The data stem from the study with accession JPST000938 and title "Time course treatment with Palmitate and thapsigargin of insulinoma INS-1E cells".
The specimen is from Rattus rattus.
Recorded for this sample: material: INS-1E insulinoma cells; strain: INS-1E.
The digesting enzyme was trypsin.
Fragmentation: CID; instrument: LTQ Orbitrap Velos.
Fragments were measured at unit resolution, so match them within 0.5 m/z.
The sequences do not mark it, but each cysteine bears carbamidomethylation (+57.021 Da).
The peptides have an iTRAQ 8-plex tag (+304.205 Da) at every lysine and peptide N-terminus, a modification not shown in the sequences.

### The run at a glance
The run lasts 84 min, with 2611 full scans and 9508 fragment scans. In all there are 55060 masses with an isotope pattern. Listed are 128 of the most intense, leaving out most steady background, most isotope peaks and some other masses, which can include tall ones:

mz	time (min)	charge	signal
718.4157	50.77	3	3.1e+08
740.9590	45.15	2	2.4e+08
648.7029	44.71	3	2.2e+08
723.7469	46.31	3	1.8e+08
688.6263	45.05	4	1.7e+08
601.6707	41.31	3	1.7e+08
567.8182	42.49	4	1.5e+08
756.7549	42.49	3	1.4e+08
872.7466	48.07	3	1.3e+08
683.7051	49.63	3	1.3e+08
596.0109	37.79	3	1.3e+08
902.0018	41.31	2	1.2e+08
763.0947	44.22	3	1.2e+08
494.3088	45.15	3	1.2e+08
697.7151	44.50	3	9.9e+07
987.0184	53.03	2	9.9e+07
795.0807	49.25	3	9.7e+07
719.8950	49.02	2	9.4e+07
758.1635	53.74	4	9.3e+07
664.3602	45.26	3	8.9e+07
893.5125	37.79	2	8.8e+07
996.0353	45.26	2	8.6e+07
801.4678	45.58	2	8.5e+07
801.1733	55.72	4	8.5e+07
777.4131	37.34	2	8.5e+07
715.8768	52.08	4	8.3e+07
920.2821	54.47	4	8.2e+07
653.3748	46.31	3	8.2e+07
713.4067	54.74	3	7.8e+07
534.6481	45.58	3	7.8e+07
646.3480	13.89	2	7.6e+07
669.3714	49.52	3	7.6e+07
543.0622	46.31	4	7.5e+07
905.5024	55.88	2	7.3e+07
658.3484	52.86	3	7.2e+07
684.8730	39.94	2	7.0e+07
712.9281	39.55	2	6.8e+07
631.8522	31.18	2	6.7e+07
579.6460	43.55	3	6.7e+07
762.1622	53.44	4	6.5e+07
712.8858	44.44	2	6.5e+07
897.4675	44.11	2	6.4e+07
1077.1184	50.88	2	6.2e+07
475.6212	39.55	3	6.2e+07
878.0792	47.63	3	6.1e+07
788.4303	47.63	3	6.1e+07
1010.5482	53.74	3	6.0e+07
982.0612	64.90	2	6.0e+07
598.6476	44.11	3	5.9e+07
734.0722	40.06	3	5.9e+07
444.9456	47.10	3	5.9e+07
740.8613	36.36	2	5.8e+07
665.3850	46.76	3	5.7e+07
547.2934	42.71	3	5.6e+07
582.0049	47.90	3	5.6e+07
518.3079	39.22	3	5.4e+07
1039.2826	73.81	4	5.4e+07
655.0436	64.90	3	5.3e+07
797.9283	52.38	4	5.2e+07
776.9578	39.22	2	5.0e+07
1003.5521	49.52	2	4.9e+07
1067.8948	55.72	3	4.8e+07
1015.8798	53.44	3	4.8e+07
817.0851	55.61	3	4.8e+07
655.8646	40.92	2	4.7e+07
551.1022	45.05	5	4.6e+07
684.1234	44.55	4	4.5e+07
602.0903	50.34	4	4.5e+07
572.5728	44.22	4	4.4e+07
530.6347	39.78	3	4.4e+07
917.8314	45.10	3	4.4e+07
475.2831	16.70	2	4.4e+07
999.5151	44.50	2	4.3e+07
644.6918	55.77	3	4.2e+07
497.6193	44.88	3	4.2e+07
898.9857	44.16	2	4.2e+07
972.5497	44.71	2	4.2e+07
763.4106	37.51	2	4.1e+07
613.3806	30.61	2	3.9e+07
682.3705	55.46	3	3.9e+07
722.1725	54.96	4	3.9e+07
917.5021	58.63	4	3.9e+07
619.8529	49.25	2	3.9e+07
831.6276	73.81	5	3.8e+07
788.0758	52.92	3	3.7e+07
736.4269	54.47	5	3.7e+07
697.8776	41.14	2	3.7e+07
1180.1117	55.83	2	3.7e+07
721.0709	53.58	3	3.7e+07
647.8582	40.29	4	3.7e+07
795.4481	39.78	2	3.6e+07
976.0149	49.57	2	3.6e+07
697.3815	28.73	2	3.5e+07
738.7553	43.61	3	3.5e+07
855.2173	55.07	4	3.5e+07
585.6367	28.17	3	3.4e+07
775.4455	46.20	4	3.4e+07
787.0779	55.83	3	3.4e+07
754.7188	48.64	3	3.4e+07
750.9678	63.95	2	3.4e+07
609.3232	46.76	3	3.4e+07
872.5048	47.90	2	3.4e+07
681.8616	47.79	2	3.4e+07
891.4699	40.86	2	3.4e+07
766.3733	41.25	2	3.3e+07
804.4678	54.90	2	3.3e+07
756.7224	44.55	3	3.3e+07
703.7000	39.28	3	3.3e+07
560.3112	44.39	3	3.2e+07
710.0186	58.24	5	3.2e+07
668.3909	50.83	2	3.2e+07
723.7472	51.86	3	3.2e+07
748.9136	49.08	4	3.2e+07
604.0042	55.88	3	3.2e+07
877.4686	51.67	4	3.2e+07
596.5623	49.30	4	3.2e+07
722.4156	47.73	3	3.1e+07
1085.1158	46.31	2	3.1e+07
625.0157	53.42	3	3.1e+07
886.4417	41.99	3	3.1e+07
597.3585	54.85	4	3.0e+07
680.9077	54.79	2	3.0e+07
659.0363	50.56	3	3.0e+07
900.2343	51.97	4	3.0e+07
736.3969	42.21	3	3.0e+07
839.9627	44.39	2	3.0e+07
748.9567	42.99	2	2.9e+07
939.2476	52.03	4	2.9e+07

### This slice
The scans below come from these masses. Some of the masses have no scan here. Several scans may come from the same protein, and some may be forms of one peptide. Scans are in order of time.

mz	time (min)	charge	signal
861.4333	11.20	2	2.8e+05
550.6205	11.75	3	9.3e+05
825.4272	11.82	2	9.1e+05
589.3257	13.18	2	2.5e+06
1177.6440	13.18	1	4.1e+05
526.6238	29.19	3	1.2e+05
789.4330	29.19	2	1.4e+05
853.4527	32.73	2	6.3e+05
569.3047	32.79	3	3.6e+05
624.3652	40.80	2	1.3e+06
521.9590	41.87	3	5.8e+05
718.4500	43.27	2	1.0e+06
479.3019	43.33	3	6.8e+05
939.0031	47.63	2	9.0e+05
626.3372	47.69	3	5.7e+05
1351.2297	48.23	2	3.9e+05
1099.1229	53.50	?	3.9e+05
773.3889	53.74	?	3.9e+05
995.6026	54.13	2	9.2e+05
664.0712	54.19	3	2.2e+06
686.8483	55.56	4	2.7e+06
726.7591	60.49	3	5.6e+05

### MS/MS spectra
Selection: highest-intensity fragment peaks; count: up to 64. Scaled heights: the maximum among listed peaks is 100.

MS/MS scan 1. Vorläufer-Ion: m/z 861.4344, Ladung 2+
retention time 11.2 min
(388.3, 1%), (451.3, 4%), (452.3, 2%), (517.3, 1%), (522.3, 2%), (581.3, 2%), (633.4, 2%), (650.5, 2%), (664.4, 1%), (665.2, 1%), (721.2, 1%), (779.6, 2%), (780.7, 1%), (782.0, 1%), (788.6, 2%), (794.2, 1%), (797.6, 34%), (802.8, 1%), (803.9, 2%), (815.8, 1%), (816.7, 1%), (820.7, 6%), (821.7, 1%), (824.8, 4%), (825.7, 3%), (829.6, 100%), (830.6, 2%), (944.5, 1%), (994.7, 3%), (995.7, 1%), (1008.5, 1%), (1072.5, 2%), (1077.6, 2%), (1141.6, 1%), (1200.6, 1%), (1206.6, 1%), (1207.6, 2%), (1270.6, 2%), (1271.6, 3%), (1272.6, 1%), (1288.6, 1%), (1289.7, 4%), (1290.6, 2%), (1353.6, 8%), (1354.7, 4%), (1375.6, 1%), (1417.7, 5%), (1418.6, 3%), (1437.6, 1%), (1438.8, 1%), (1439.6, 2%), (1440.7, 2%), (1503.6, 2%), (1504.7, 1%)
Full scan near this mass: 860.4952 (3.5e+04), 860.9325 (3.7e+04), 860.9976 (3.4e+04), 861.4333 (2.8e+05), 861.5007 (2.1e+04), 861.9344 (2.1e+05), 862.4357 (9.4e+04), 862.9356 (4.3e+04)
Assigned peaks:
  451.3 y1
  522.3 y2
  650.5 y3
  994.7 y7
  452.3 b1
  1072.5 b7
  1271.6 b9
  995.7 y7 13C
  1272.6 b9 13C
Top candidate: M[Oxidation]EM[Oxidation]GSAEQAK (0.90)
Protein: Chromosome alignment-maintaining phosphoprotein 1 (Champ1, A6IWF8, Rattus norvegicus)

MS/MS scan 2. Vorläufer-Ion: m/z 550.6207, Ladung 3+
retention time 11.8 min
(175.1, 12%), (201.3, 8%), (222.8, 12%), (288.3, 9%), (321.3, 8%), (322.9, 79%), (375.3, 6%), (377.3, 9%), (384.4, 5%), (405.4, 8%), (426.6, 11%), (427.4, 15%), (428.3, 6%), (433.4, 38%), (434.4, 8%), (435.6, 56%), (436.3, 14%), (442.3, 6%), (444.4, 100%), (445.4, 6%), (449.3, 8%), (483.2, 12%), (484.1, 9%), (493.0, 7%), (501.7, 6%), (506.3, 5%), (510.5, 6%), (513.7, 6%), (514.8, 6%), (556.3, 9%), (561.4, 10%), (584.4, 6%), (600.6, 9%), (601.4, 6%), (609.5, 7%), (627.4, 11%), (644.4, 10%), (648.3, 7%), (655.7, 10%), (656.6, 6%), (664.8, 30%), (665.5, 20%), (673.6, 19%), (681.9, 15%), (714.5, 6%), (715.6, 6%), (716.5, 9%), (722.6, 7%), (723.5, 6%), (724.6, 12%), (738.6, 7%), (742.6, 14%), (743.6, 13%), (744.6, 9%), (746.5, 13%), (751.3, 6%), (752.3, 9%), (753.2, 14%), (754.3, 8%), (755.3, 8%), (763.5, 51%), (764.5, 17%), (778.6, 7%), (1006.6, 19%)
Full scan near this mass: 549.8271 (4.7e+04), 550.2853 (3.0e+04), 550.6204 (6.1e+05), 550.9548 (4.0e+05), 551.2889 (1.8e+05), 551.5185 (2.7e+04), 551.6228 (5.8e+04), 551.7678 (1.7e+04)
Assigned peaks:
  175.1 y1
  288.3 y2
  222.8 y3++
  644.4 y5
  322.9 y5++
  609.5 y10++
  433.4 b1
  561.4 b2
  763.5 b4
  1006.6 b6
  681.9 b9++
  738.6 b10++
  427.4 y3-NH3
  627.4 y5-NH3
  746.5 b4-NH3
  405.4 a1
  444.4 y3 or y7++
  428.3 y3-NH3 13C
  434.4 b1 13C
  764.5 b4 13C
Top candidate: QQSDQDAERLR (0.99)
Protein: Plectin (Plec, P30427, Rattus norvegicus)

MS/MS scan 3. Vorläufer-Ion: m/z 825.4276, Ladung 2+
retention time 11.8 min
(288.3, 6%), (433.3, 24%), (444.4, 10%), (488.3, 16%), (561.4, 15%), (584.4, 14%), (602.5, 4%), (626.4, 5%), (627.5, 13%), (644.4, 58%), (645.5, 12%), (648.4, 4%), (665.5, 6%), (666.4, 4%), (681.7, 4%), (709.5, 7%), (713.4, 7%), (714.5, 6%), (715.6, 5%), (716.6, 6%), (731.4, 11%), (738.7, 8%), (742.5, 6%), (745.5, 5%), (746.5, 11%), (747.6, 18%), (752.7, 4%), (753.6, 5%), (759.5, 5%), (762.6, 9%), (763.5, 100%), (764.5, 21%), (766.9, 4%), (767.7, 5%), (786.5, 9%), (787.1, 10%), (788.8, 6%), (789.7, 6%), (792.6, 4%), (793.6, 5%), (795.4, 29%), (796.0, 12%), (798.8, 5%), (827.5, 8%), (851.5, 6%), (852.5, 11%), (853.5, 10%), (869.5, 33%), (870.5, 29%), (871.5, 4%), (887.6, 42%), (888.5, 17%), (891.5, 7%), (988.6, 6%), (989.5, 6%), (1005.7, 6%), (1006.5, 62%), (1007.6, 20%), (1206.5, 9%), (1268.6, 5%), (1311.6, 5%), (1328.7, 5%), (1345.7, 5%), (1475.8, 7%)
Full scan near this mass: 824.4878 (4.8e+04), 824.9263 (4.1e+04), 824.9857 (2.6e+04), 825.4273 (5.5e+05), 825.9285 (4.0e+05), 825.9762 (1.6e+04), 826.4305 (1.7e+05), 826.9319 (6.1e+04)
The same neutral mass as scan 2, at another charge and at about the same time. The peaks in common include scan 2's b1, b2, b4, b6, b10++, y2 and y5.
Assigned peaks:
  288.3 y2
  444.4 y3
  644.4 y5
  759.5 y6
  887.6 y7
  433.3 b1
  561.4 b2
  648.4 b3
  763.5 b4
  891.5 b5
  1006.5 b6
  1206.5 b8
  1475.8 b10
  738.7 b10++
  626.4 y5-H2O
  627.5 y5-NH3
  742.5 y6-NH3
  869.5 y7-H2O
  745.5 b4-H2O
  746.5 b4-NH3
  988.6 b6-H2O
  1345.7 b9-NH3
  645.5 y5 13C
  764.5 b4 13C
  888.5 y7 13C
  1007.6 b6 13C
Top candidate: QQSDQDAERLR (0.99)
Protein: Plectin (Plec, P30427, Rattus norvegicus)

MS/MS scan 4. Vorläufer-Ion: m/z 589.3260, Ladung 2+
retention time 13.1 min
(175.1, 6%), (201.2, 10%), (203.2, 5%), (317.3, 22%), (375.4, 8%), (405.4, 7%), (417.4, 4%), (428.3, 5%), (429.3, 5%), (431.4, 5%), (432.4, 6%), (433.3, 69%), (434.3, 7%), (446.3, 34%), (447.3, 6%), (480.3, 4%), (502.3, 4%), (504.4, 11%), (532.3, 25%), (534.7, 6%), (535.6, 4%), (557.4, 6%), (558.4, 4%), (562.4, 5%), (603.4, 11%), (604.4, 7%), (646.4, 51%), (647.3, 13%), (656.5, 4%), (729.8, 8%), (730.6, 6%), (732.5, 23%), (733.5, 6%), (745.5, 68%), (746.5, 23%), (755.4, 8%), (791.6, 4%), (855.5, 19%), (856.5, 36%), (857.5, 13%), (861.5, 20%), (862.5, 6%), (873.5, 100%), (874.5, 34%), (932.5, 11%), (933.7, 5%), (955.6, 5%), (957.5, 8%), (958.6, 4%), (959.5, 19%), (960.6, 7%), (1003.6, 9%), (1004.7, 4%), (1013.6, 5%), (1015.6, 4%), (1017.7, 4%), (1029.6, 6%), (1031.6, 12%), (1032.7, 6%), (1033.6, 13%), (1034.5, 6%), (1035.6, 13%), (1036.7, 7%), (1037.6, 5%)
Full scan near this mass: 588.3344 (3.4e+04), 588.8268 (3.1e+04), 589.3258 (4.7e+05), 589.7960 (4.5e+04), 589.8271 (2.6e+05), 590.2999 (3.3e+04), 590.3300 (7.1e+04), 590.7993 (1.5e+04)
Assigned peaks:
  175.1 y1
  317.3 y3
  446.3 y4
  646.4 y6
  745.5 y7
  433.3 b1
  532.3 b2
  603.4 b3
  732.5 b4
  861.5 b5
  932.5 b6
  1003.6 b7
  428.3 y4-H2O
  557.4 y5-H2O
  405.4 a1
  504.4 a2
  434.3 b1 13C
  447.3 y4 13C
  647.3 y6 13C
  733.5 b4 13C
  746.5 y7 13C
  862.5 b5 13C
  933.7 b6 13C
  1004.7 b7 13C
Top candidate: QVAEEAAR (0.99)
Protein: Plectin (Plec, P30427, Rattus norvegicus)

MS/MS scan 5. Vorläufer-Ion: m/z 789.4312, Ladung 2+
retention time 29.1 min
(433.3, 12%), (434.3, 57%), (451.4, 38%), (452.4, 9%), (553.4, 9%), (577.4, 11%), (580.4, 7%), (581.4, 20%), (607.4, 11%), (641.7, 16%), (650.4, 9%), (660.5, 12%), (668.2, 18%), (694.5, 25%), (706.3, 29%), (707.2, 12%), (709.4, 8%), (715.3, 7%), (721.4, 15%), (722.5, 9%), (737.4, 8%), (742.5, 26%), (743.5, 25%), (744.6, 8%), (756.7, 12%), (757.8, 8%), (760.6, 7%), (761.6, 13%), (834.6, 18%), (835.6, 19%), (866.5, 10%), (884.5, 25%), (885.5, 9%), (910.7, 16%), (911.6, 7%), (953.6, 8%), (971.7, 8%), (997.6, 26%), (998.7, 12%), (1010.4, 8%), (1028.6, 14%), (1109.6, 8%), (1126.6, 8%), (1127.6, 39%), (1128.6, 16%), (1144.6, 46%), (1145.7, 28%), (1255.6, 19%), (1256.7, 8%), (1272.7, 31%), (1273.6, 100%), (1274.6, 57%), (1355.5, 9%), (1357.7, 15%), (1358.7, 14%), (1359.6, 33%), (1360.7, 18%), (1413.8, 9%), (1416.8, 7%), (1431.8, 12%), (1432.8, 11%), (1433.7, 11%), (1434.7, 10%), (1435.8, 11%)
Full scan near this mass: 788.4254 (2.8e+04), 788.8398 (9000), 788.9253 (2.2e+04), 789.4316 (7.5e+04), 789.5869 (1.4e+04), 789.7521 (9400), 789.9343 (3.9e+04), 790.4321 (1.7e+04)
Assigned peaks:
  451.4 y1
  607.4 y3
  694.5 y4
  910.7 y6
  997.6 y7
  1144.6 y8
  434.3 b1
  581.4 b2
  884.5 b5
  1028.6 b7
  1127.6 b8
  433.3 y1-H2O
  1126.6 y8-H2O
  650.4 b3-H2O
  737.4 b4-H2O
  866.5 b5-H2O
  953.6 b6-H2O
  1010.4 b7-H2O
  1109.6 b8-H2O
  553.4 a2
  452.4 y1 13C
  885.5 b5 13C
  911.6 y6 13C
  998.7 y7 13C
  1128.6 b8 13C
  1145.7 y8 13C
Top candidate: EFSSESGVK (0.99)
Protein: Zinc finger protein 512B (Zfp512b, A0A8I6AJD9, Rattus norvegicus)

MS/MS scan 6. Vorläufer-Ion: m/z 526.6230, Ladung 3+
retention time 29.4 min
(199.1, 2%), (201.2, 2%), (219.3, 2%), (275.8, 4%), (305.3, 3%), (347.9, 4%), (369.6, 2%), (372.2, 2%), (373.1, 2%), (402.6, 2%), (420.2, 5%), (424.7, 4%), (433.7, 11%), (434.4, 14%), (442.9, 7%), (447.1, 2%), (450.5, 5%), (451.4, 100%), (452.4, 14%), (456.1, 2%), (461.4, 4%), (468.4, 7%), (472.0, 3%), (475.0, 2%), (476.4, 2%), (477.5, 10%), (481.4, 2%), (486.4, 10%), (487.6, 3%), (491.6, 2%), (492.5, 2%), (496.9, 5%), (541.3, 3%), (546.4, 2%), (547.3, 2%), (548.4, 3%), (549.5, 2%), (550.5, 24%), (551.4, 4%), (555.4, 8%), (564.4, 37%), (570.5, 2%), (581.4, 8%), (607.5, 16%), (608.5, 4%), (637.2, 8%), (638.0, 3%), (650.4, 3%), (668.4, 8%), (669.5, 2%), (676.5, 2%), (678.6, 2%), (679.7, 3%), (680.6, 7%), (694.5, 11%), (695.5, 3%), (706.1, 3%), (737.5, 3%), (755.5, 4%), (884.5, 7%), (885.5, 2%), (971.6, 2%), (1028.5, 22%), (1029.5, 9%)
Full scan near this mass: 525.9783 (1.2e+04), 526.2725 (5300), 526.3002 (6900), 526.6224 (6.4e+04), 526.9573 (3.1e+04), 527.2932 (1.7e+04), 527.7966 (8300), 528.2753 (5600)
The same neutral mass as scan 5, at another charge and at about the same time. The peaks in common include that scan's b1, b2, b5, b7, y1, y3 and y4.
Assigned peaks:
  451.4 y1
  550.5 y2
  275.8 y2++
  607.5 y3
  694.5 y4
  347.9 y4++
  456.1 y6++
  434.4 b1
  581.4 b2
  668.4 b3
  755.5 b4
  884.5 b5
  442.9 b5++
  971.6 b6
  486.4 b6++
  1028.5 b7
  564.4 b8++
  676.5 y4-H2O
  650.4 b3-H2O
  433.7 b5-H2O++
  477.5 b6-H2O++
  555.4 b8-H2O++
  452.4 y1 13C
  551.4 y2 13C
  608.5 y3 13C
  669.5 b3 13C
  695.5 y4 13C
  885.5 b5 13C
  1029.5 b7 13C
Top candidate: EFSSESGVK (0.99)
Protein: Zinc finger protein 512B (Zfp512b, A0A8I6AJD9, Rattus norvegicus)

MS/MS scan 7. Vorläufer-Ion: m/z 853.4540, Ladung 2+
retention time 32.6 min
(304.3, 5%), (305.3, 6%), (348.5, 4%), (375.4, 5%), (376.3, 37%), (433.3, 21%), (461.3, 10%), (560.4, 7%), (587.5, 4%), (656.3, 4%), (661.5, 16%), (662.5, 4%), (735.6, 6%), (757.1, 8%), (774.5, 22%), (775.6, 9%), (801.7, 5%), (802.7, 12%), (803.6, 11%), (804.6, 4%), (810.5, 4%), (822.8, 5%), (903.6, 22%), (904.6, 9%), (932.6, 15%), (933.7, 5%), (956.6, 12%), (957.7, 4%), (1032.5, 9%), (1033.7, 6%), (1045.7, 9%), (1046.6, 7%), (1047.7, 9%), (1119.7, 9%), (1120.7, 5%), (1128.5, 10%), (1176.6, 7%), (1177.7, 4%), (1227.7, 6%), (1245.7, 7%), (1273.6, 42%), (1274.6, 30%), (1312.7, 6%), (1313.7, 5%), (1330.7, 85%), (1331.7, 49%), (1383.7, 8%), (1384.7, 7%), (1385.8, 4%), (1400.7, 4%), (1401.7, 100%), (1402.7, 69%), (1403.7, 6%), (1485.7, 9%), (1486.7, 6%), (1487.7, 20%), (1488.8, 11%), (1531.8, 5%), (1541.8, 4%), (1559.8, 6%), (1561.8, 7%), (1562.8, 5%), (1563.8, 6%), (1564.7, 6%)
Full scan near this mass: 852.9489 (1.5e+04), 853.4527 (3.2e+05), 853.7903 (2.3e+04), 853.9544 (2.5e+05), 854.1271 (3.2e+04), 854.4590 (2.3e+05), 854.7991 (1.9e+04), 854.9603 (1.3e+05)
Assigned peaks:
  461.3 y4
  560.4 y5
  661.5 y6
  774.5 y7
  903.6 y8
  1032.5 y9
  1119.7 y10
  1176.6 y11
  1273.6 y12
  1330.7 y13
  376.3 b1
  433.3 b2
  587.5 b4
  932.6 b7
  1045.7 b8
  1245.7 b10
  1531.8 b13
  1312.7 y13-H2O
  656.3 b5-H2O
  1227.7 b10-H2O
  348.5 a1
  662.5 y6 13C
  775.6 y7 13C
  904.6 y8 13C
  933.7 b7 13C
  1033.7 y9 13C
  1046.6 b8 13C
  1120.7 y10 13C
  1177.7 y11 13C
  1274.6 y12 13C
  1331.7 y13 13C
Top candidate: AGPGSEELTVTNAR (0.99)
Protein: Kinesin-like protein KIFC1 (Kifc1, Q5XI63, Rattus norvegicus)

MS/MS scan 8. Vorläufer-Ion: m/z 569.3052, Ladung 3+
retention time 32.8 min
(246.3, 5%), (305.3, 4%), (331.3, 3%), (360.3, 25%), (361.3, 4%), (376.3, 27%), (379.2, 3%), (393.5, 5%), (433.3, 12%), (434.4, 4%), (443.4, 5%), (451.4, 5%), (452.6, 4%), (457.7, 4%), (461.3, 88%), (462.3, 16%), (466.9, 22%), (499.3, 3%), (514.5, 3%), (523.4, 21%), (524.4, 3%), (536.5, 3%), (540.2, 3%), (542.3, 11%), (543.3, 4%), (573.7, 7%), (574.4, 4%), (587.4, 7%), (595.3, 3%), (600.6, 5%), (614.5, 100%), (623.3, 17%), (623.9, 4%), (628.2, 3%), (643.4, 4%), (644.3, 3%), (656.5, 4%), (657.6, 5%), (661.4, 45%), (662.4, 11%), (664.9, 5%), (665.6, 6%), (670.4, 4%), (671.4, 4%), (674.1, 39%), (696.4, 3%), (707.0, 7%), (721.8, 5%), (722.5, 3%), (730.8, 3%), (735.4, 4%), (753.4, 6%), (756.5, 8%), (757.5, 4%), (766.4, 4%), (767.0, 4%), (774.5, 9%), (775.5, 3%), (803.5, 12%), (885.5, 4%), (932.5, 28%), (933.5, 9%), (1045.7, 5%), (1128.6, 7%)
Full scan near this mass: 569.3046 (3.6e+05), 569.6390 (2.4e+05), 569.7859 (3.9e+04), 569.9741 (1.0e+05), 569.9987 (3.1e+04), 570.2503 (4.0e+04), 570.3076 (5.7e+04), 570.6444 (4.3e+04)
The same neutral mass as scan 7, in a different charge state and at about the same time. Recurring here: scan 7's b1, b2, b4, b7, b8, y4, y6 and y7.
Assigned peaks:
  246.3 y2
  360.3 y3
  461.3 y4
  661.4 y6
  774.5 y7
  376.3 b1
  433.3 b2
  587.4 b4
  803.5 b6
  932.5 b7
  466.9 b7++
  1045.7 b8
  523.4 b8++
  623.3 b10++
  674.1 b11++
  542.3 y5-H2O
  643.4 y6-H2O
  756.5 y7-H2O
  885.5 y8-H2O
  1128.6 b9-H2O
  614.5 b10-H2O++
  361.3 y3 13C
  434.4 b2 13C
  462.3 y4 13C
  662.4 y6 13C
  757.5 y7-H2O 13C
  933.5 b7 13C
Top candidate: AGPGSEELTVTNAR (0.99)
Protein: Kinesin-like protein KIFC1 (Kifc1, Q5XI63, Rattus norvegicus)

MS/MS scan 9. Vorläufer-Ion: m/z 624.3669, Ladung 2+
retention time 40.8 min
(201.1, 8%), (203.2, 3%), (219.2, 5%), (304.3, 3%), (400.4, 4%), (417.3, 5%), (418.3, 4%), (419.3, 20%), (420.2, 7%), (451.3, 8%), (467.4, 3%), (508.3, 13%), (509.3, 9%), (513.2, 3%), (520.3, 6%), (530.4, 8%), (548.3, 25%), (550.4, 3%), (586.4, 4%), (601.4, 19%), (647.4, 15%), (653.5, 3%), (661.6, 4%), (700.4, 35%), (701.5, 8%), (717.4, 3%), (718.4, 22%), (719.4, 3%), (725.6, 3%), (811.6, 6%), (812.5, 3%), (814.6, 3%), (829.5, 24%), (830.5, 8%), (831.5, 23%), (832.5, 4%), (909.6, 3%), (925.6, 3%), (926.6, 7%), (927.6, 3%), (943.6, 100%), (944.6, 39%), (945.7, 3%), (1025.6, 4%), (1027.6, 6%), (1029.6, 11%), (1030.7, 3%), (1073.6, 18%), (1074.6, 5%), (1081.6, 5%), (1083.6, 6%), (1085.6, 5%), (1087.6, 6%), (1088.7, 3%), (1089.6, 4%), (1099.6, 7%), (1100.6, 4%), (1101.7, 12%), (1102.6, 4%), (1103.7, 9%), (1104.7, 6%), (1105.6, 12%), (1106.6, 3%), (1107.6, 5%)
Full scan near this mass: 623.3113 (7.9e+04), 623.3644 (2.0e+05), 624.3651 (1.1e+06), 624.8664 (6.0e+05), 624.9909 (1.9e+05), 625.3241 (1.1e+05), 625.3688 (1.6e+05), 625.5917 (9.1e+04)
Assigned peaks:
  304.3 y2
  417.3 y3
  530.4 y4
  601.4 y5
  700.4 y6
  829.5 y7
  419.3 b1
  548.3 b2
  647.4 b3
  718.4 b4
  831.5 b5
  1073.6 b7
  811.6 y7-H2O
  926.6 b6-H2O
  520.3 a2
  420.2 b1 13C
  701.5 y6 13C
  719.4 b4 13C
  830.5 y7 13C
  832.5 b5 13C
  1074.6 b7 13C
Top candidate: NEVALLER (0.99)
Protein: Cation-dependent mannose-6-phosphate receptor (M6pr, Q6AY20, Rattus norvegicus)

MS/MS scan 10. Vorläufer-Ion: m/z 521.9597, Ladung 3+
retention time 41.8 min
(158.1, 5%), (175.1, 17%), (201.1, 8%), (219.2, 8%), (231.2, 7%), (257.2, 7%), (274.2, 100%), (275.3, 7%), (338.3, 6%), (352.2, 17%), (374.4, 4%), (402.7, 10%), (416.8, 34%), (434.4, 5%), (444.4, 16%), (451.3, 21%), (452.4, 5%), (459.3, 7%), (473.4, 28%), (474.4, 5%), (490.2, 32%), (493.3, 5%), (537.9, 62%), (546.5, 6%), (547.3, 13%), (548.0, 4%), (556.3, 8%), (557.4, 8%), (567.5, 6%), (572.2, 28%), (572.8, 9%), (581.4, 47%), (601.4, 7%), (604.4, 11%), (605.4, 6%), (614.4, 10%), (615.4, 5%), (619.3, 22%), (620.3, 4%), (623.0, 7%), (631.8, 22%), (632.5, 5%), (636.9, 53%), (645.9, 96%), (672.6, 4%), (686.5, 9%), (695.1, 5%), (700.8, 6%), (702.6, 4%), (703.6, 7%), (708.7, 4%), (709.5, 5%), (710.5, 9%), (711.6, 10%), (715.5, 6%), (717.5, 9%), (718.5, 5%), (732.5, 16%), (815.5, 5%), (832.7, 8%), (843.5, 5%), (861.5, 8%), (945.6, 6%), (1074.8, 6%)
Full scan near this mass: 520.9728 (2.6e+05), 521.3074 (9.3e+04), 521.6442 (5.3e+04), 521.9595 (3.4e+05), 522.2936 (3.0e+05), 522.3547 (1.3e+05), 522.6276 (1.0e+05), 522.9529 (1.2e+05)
Assigned peaks:
  175.1 y1
  274.2 y2
  490.2 y4
  619.3 y5
  732.5 y6
  861.5 y7
  231.2 b1++
  703.6 b3
  352.2 b3++
  416.8 b4++
  945.6 b5
  473.4 b5++
  537.9 b6++
  581.4 b7++
  645.9 b8++
  158.1 y1-NH3
  257.2 y2-NH3
  556.3 b2-H2O
  557.4 b2-NH3
  815.5 b4-NH3
  636.9 b8-H2O++
  572.8 b7-NH3++ or b7-H2O++
  620.3 y5 13C
Top candidate: RIEELESEVR (0.99)
Protein: Homer protein homolog 2 (Homer2, O88801, Rattus norvegicus)

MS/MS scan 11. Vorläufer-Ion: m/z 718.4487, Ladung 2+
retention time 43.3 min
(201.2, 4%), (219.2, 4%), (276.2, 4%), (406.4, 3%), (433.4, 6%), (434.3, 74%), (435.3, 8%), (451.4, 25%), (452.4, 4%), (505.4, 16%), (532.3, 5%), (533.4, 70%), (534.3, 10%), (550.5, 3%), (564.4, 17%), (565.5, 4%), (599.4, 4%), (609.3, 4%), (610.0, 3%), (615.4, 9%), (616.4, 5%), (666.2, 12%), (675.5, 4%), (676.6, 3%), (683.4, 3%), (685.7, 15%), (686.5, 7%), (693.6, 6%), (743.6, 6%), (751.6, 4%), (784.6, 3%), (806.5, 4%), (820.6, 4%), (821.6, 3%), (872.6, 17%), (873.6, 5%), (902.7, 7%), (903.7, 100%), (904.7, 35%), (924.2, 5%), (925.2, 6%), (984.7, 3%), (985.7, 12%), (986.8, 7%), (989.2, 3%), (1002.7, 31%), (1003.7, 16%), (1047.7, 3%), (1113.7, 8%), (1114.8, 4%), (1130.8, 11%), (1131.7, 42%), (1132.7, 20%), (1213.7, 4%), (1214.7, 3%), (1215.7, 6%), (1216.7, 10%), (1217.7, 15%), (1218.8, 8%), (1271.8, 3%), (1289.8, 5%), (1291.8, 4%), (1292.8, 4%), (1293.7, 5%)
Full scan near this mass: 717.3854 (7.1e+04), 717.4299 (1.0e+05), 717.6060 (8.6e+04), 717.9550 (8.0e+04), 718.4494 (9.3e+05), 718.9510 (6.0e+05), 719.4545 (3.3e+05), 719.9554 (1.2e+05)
Assigned peaks:
  451.4 y1
  564.4 y2
  693.6 y3
  806.5 y4
  903.7 y5
  1002.7 y6
  434.3 b1
  533.4 b2
  743.6 b4
  872.6 b5
  985.7 b6
  433.4 y1-H2O
  675.5 y3-H2O
  984.7 y6-H2O
  406.4 a1
  505.4 a2
  435.3 b1 13C
  534.3 b2 13C
  565.5 y2 13C
  873.6 b5 13C
  904.7 y5 13C
  986.8 b6 13C
  1003.7 y6 13C
Top candidate: EVPIEIK (0.99)
Protein: Acyl-coenzyme A thioesterase 8 (Acot8, Q8VHK0, Rattus norvegicus)

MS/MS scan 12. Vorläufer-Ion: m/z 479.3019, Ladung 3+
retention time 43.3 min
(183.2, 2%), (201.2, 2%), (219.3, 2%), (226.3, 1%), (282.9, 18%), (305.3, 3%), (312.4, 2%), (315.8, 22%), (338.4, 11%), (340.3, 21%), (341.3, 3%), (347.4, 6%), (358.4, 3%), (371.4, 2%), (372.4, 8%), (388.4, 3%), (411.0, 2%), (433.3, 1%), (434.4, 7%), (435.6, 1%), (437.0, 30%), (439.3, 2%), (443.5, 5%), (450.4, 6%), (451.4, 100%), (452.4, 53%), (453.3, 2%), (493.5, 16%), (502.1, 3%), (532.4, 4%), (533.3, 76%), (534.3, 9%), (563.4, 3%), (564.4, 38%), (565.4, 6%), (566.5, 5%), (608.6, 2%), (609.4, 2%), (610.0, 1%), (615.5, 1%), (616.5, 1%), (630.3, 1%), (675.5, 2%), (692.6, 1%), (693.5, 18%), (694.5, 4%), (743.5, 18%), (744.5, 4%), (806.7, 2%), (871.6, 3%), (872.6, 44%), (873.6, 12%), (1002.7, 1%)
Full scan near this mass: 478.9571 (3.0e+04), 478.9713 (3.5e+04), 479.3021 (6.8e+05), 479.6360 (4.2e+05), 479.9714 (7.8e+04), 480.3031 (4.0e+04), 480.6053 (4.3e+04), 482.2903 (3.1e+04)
Same neutral mass as scan 11, at another charge and at about the same time. The peaks in common include that scan's b2, b4, b5, y1, y2, y3, y4 and y6.
Assigned peaks:
  451.4 y1
  564.4 y2
  282.9 y2++
  693.5 y3
  347.4 y3++
  806.7 y4
  1002.7 y6
  502.1 y6++
  533.3 b2
  315.8 b3++
  743.5 b4
  372.4 b4++
  872.6 b5
  437.0 b5++
  443.5 y5-H2O++
  534.3 b2 13C
  565.4 y2 13C
  694.5 y3 13C
  744.5 b4 13C
  873.6 b5 13C
Top candidate: EVPIEIK (0.99)
Protein: Acyl-coenzyme A thioesterase 8 (Acot8, Q8VHK0, Rattus norvegicus)

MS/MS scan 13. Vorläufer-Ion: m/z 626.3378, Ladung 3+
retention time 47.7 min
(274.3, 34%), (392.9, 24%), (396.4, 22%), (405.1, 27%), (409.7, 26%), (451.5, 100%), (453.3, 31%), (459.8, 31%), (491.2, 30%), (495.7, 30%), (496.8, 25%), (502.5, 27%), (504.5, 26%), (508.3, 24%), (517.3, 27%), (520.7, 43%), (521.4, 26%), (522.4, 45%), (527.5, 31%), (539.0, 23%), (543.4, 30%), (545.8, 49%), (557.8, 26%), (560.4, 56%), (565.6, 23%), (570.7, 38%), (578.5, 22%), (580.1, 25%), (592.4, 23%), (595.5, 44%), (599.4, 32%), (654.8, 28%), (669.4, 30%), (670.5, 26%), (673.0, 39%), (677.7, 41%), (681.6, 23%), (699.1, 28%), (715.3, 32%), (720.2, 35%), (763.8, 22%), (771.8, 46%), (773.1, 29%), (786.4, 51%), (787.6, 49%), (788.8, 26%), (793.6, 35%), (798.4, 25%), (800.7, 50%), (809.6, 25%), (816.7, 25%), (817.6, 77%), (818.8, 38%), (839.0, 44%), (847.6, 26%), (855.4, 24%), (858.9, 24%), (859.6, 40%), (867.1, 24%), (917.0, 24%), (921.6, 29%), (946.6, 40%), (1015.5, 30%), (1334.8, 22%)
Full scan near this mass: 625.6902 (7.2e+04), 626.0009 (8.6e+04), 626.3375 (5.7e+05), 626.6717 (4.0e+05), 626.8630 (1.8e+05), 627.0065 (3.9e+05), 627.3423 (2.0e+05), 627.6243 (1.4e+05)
Assigned peaks:
  560.4 y5
  502.5 b7++
  545.8 b8++
  773.1 b13++
  816.7 b14++
  521.4 y11-H2O++
Top candidate: ALEEAANSGGLNLSAR (0.90)
Protein: Leucine rich repeats and calponin homology domain containing 1 (Lrch1, F7FCE7, Rattus norvegicus)

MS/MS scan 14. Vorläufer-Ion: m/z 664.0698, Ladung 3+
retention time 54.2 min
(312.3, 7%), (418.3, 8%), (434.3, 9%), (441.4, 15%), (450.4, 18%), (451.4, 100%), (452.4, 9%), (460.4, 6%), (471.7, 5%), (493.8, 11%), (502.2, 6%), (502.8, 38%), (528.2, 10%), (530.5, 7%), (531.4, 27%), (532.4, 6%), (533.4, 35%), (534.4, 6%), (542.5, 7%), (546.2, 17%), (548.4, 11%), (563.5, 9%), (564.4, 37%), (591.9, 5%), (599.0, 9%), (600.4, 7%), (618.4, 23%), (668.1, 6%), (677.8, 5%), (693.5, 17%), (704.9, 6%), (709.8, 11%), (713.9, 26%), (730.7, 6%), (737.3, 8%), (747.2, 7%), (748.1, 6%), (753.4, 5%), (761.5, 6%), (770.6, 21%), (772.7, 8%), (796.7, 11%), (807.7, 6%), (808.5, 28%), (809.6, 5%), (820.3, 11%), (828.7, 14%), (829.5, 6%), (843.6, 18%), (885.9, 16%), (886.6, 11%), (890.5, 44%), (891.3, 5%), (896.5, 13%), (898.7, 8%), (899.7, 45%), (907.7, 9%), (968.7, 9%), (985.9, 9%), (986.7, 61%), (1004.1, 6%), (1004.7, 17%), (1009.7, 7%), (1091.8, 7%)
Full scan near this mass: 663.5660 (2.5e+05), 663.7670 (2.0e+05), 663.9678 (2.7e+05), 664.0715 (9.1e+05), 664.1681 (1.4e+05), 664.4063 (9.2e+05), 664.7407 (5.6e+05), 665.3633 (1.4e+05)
Assigned peaks:
  451.4 y1
  564.4 y2
  693.5 y3
  808.5 y4
  907.7 y5
  1004.7 y6
  502.8 y6++
  1091.8 y7
  546.2 y7++
  730.7 y11++
  418.3 b1
  531.4 b2
  618.4 b3
  828.7 b5
  899.7 b6
  450.4 b6++
  986.7 b7
  542.5 b8++
  591.9 b9++
  713.9 b11++
  770.6 b12++
  434.3 y1-NH3
  600.4 b3-H2O
  441.4 b6-H2O++
  968.7 b7-H2O
  533.4 b8-H2O++
  761.5 b12-H2O++
  493.8 b7++ or y6-H2O++
  452.4 y1 13C
  532.4 b2 13C
  809.6 y4 13C
  829.5 b5 13C
Top candidate: LISPLASPVDEIK (0.99)
Protein: AT hook containing transcription factor 1 (Ahctf1, A0A0G2K160, Rattus norvegicus)

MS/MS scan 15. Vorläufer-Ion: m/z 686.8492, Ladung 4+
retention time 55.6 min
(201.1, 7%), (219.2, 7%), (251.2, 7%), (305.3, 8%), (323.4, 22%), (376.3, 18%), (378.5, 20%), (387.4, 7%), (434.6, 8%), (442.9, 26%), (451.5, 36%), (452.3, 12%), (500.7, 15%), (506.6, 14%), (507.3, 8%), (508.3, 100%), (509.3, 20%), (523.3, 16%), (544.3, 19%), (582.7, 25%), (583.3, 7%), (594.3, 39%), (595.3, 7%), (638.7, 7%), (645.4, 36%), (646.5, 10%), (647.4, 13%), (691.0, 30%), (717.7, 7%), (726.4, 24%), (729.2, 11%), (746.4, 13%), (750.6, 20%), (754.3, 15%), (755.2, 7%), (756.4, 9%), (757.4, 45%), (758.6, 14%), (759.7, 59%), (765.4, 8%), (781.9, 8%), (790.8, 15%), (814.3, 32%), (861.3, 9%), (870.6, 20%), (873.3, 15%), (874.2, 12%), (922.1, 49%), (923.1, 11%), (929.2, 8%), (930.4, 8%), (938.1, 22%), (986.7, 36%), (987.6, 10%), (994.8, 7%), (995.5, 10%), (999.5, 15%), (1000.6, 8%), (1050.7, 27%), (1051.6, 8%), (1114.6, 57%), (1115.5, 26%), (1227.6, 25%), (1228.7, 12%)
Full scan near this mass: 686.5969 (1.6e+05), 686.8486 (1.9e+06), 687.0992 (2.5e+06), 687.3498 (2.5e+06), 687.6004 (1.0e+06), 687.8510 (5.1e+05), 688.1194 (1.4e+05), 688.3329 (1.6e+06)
Assigned peaks:
  451.5 y1
  508.3 y2
  645.4 y3
  323.4 y3++
  387.4 y4++
  647.4 y8++
  691.0 y9++
  759.7 y10++
  506.6 y10+++
  873.3 y12++
  938.1 y13++
  994.8 y14++
  376.3 b1
  523.3 b2
  594.3 b3
  757.4 b4
  870.6 b5
  1114.6 b7
  1227.6 b8
  726.4 b10++
  922.1 b13++
  986.7 b14++
  1050.7 b15++
  746.4 b16+++
  765.4 b17+++
  756.4 y4-NH3
  750.6 y10-H2O++
  781.9 b11-H2O++
  582.7 y12+++ or y7++
  790.8 b11++ or y17+++
  999.5 b6 or y6-H2O
  452.3 y1 13C
  509.3 y2 13C
  595.3 b3 13C
  646.5 y3 13C
  758.6 b4 13C
  1115.5 b7 13C
  1228.7 b8 13C
Top candidate: AFAYLEDLHSEFDEQHGK (0.99)
Protein: Vesicle-trafficking protein SEC22b (Sec22b, Q4KM74, Rattus norvegicus)

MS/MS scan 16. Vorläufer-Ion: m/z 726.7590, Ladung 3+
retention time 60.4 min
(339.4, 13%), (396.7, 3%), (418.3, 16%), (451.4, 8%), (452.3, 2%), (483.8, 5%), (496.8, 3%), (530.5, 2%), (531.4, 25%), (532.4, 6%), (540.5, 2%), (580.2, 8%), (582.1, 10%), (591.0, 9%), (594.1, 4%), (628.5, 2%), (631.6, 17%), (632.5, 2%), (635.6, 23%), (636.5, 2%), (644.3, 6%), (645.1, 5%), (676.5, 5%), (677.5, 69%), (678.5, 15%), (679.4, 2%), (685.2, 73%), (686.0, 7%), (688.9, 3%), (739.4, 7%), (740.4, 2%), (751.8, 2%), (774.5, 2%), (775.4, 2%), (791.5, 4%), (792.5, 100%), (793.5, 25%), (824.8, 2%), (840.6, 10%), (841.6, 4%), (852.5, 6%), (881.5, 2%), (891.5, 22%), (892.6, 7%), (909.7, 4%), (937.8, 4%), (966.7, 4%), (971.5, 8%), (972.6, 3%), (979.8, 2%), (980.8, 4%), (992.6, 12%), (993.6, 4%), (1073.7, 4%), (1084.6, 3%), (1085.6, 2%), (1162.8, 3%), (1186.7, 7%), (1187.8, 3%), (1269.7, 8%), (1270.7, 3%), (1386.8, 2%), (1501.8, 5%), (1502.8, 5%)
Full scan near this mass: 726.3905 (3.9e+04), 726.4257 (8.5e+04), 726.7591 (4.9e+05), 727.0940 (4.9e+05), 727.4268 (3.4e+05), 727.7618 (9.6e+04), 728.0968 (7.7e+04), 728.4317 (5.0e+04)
Assigned peaks:
  451.4 y1
  580.2 y2
  677.5 y3
  339.4 y3++
  792.5 y4
  396.7 y4++
  891.5 y5
  992.6 y6
  496.8 y6++
  1162.8 y8
  582.1 y8++
  418.3 b1
  531.4 b2
  1073.7 b7
  1186.7 b8
  594.1 b8++
  1386.8 b10
  1501.8 b11
  774.5 y4-H2O
  1269.7 b9-H2O
  635.6 b9-H2O++
  685.2 b10-H2O++
  452.3 y1 13C
  532.4 b2 13C
  678.5 y3 13C
  793.5 y4 13C
  892.6 y5 13C
  993.6 y6 13C
  1187.8 b8 13C
  1270.7 b9-H2O 13C
  1502.8 b11 13C
Top candidate: ILP[Oxidation]VLCGLTVDPEK (0.55) or other (0.45)
Protein: N-terminal kinase-like protein (Scyl1, Q5M9F8, Rattus norvegicus), if the peptide is right

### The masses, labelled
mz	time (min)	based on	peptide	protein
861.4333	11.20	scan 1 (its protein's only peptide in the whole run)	M[Oxidation]EM[Oxidation]GSAEQAK	Champ1 (rests on one peptide)
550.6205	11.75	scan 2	QQSDQDAERLR	Plec
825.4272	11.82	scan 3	QQSDQDAERLR	Plec
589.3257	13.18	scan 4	QVAEEAAR	Plec
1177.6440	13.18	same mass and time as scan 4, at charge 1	QVAEEAAR	Plec
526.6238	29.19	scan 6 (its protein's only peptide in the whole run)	EFSSESGVK	Zfp512b (rests on one peptide)
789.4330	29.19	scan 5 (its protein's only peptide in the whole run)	EFSSESGVK	Zfp512b (rests on one peptide)
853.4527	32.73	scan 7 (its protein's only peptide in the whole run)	AGPGSEELTVTNAR	Kifc1 (rests on one peptide)
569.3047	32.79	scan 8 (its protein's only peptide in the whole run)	AGPGSEELTVTNAR	Kifc1 (rests on one peptide)
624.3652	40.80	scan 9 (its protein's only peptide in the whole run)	NEVALLER	M6pr (rests on one peptide)
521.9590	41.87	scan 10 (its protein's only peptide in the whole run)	RIEELESEVR	Homer2 (rests on one peptide)
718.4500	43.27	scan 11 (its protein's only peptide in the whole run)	EVPIEIK	Acot8 (rests on one peptide)
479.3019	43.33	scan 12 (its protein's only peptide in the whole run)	EVPIEIK	Acot8 (rests on one peptide)
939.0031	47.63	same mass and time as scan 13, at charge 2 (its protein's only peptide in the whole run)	ALEEAANSGGLNLSAR	Lrch1 (rests on one peptide)
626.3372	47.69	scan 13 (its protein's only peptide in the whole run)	ALEEAANSGGLNLSAR	Lrch1 (rests on one peptide)
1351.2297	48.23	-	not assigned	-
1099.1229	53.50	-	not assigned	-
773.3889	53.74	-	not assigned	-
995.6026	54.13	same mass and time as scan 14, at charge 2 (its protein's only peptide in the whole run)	LISPLASPVDEIK	Ahctf1 (rests on one peptide)
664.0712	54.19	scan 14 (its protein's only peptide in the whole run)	LISPLASPVDEIK	Ahctf1 (rests on one peptide)
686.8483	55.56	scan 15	AFAYLEDLHSEFDEQHGK	Sec22b
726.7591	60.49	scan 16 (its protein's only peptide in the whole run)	ILP[Oxidation]VLCGLTVDPEK (uncertain)	Scyl1, if the peptide is right (rests on one peptide)

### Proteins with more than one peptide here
- Scans 2, 3 and 4: 2 peptides of Plectin (Plec, P30427, Rattus norvegicus). These scans cover residues 2415-2422 and 2579-2589 of its 4687 residues.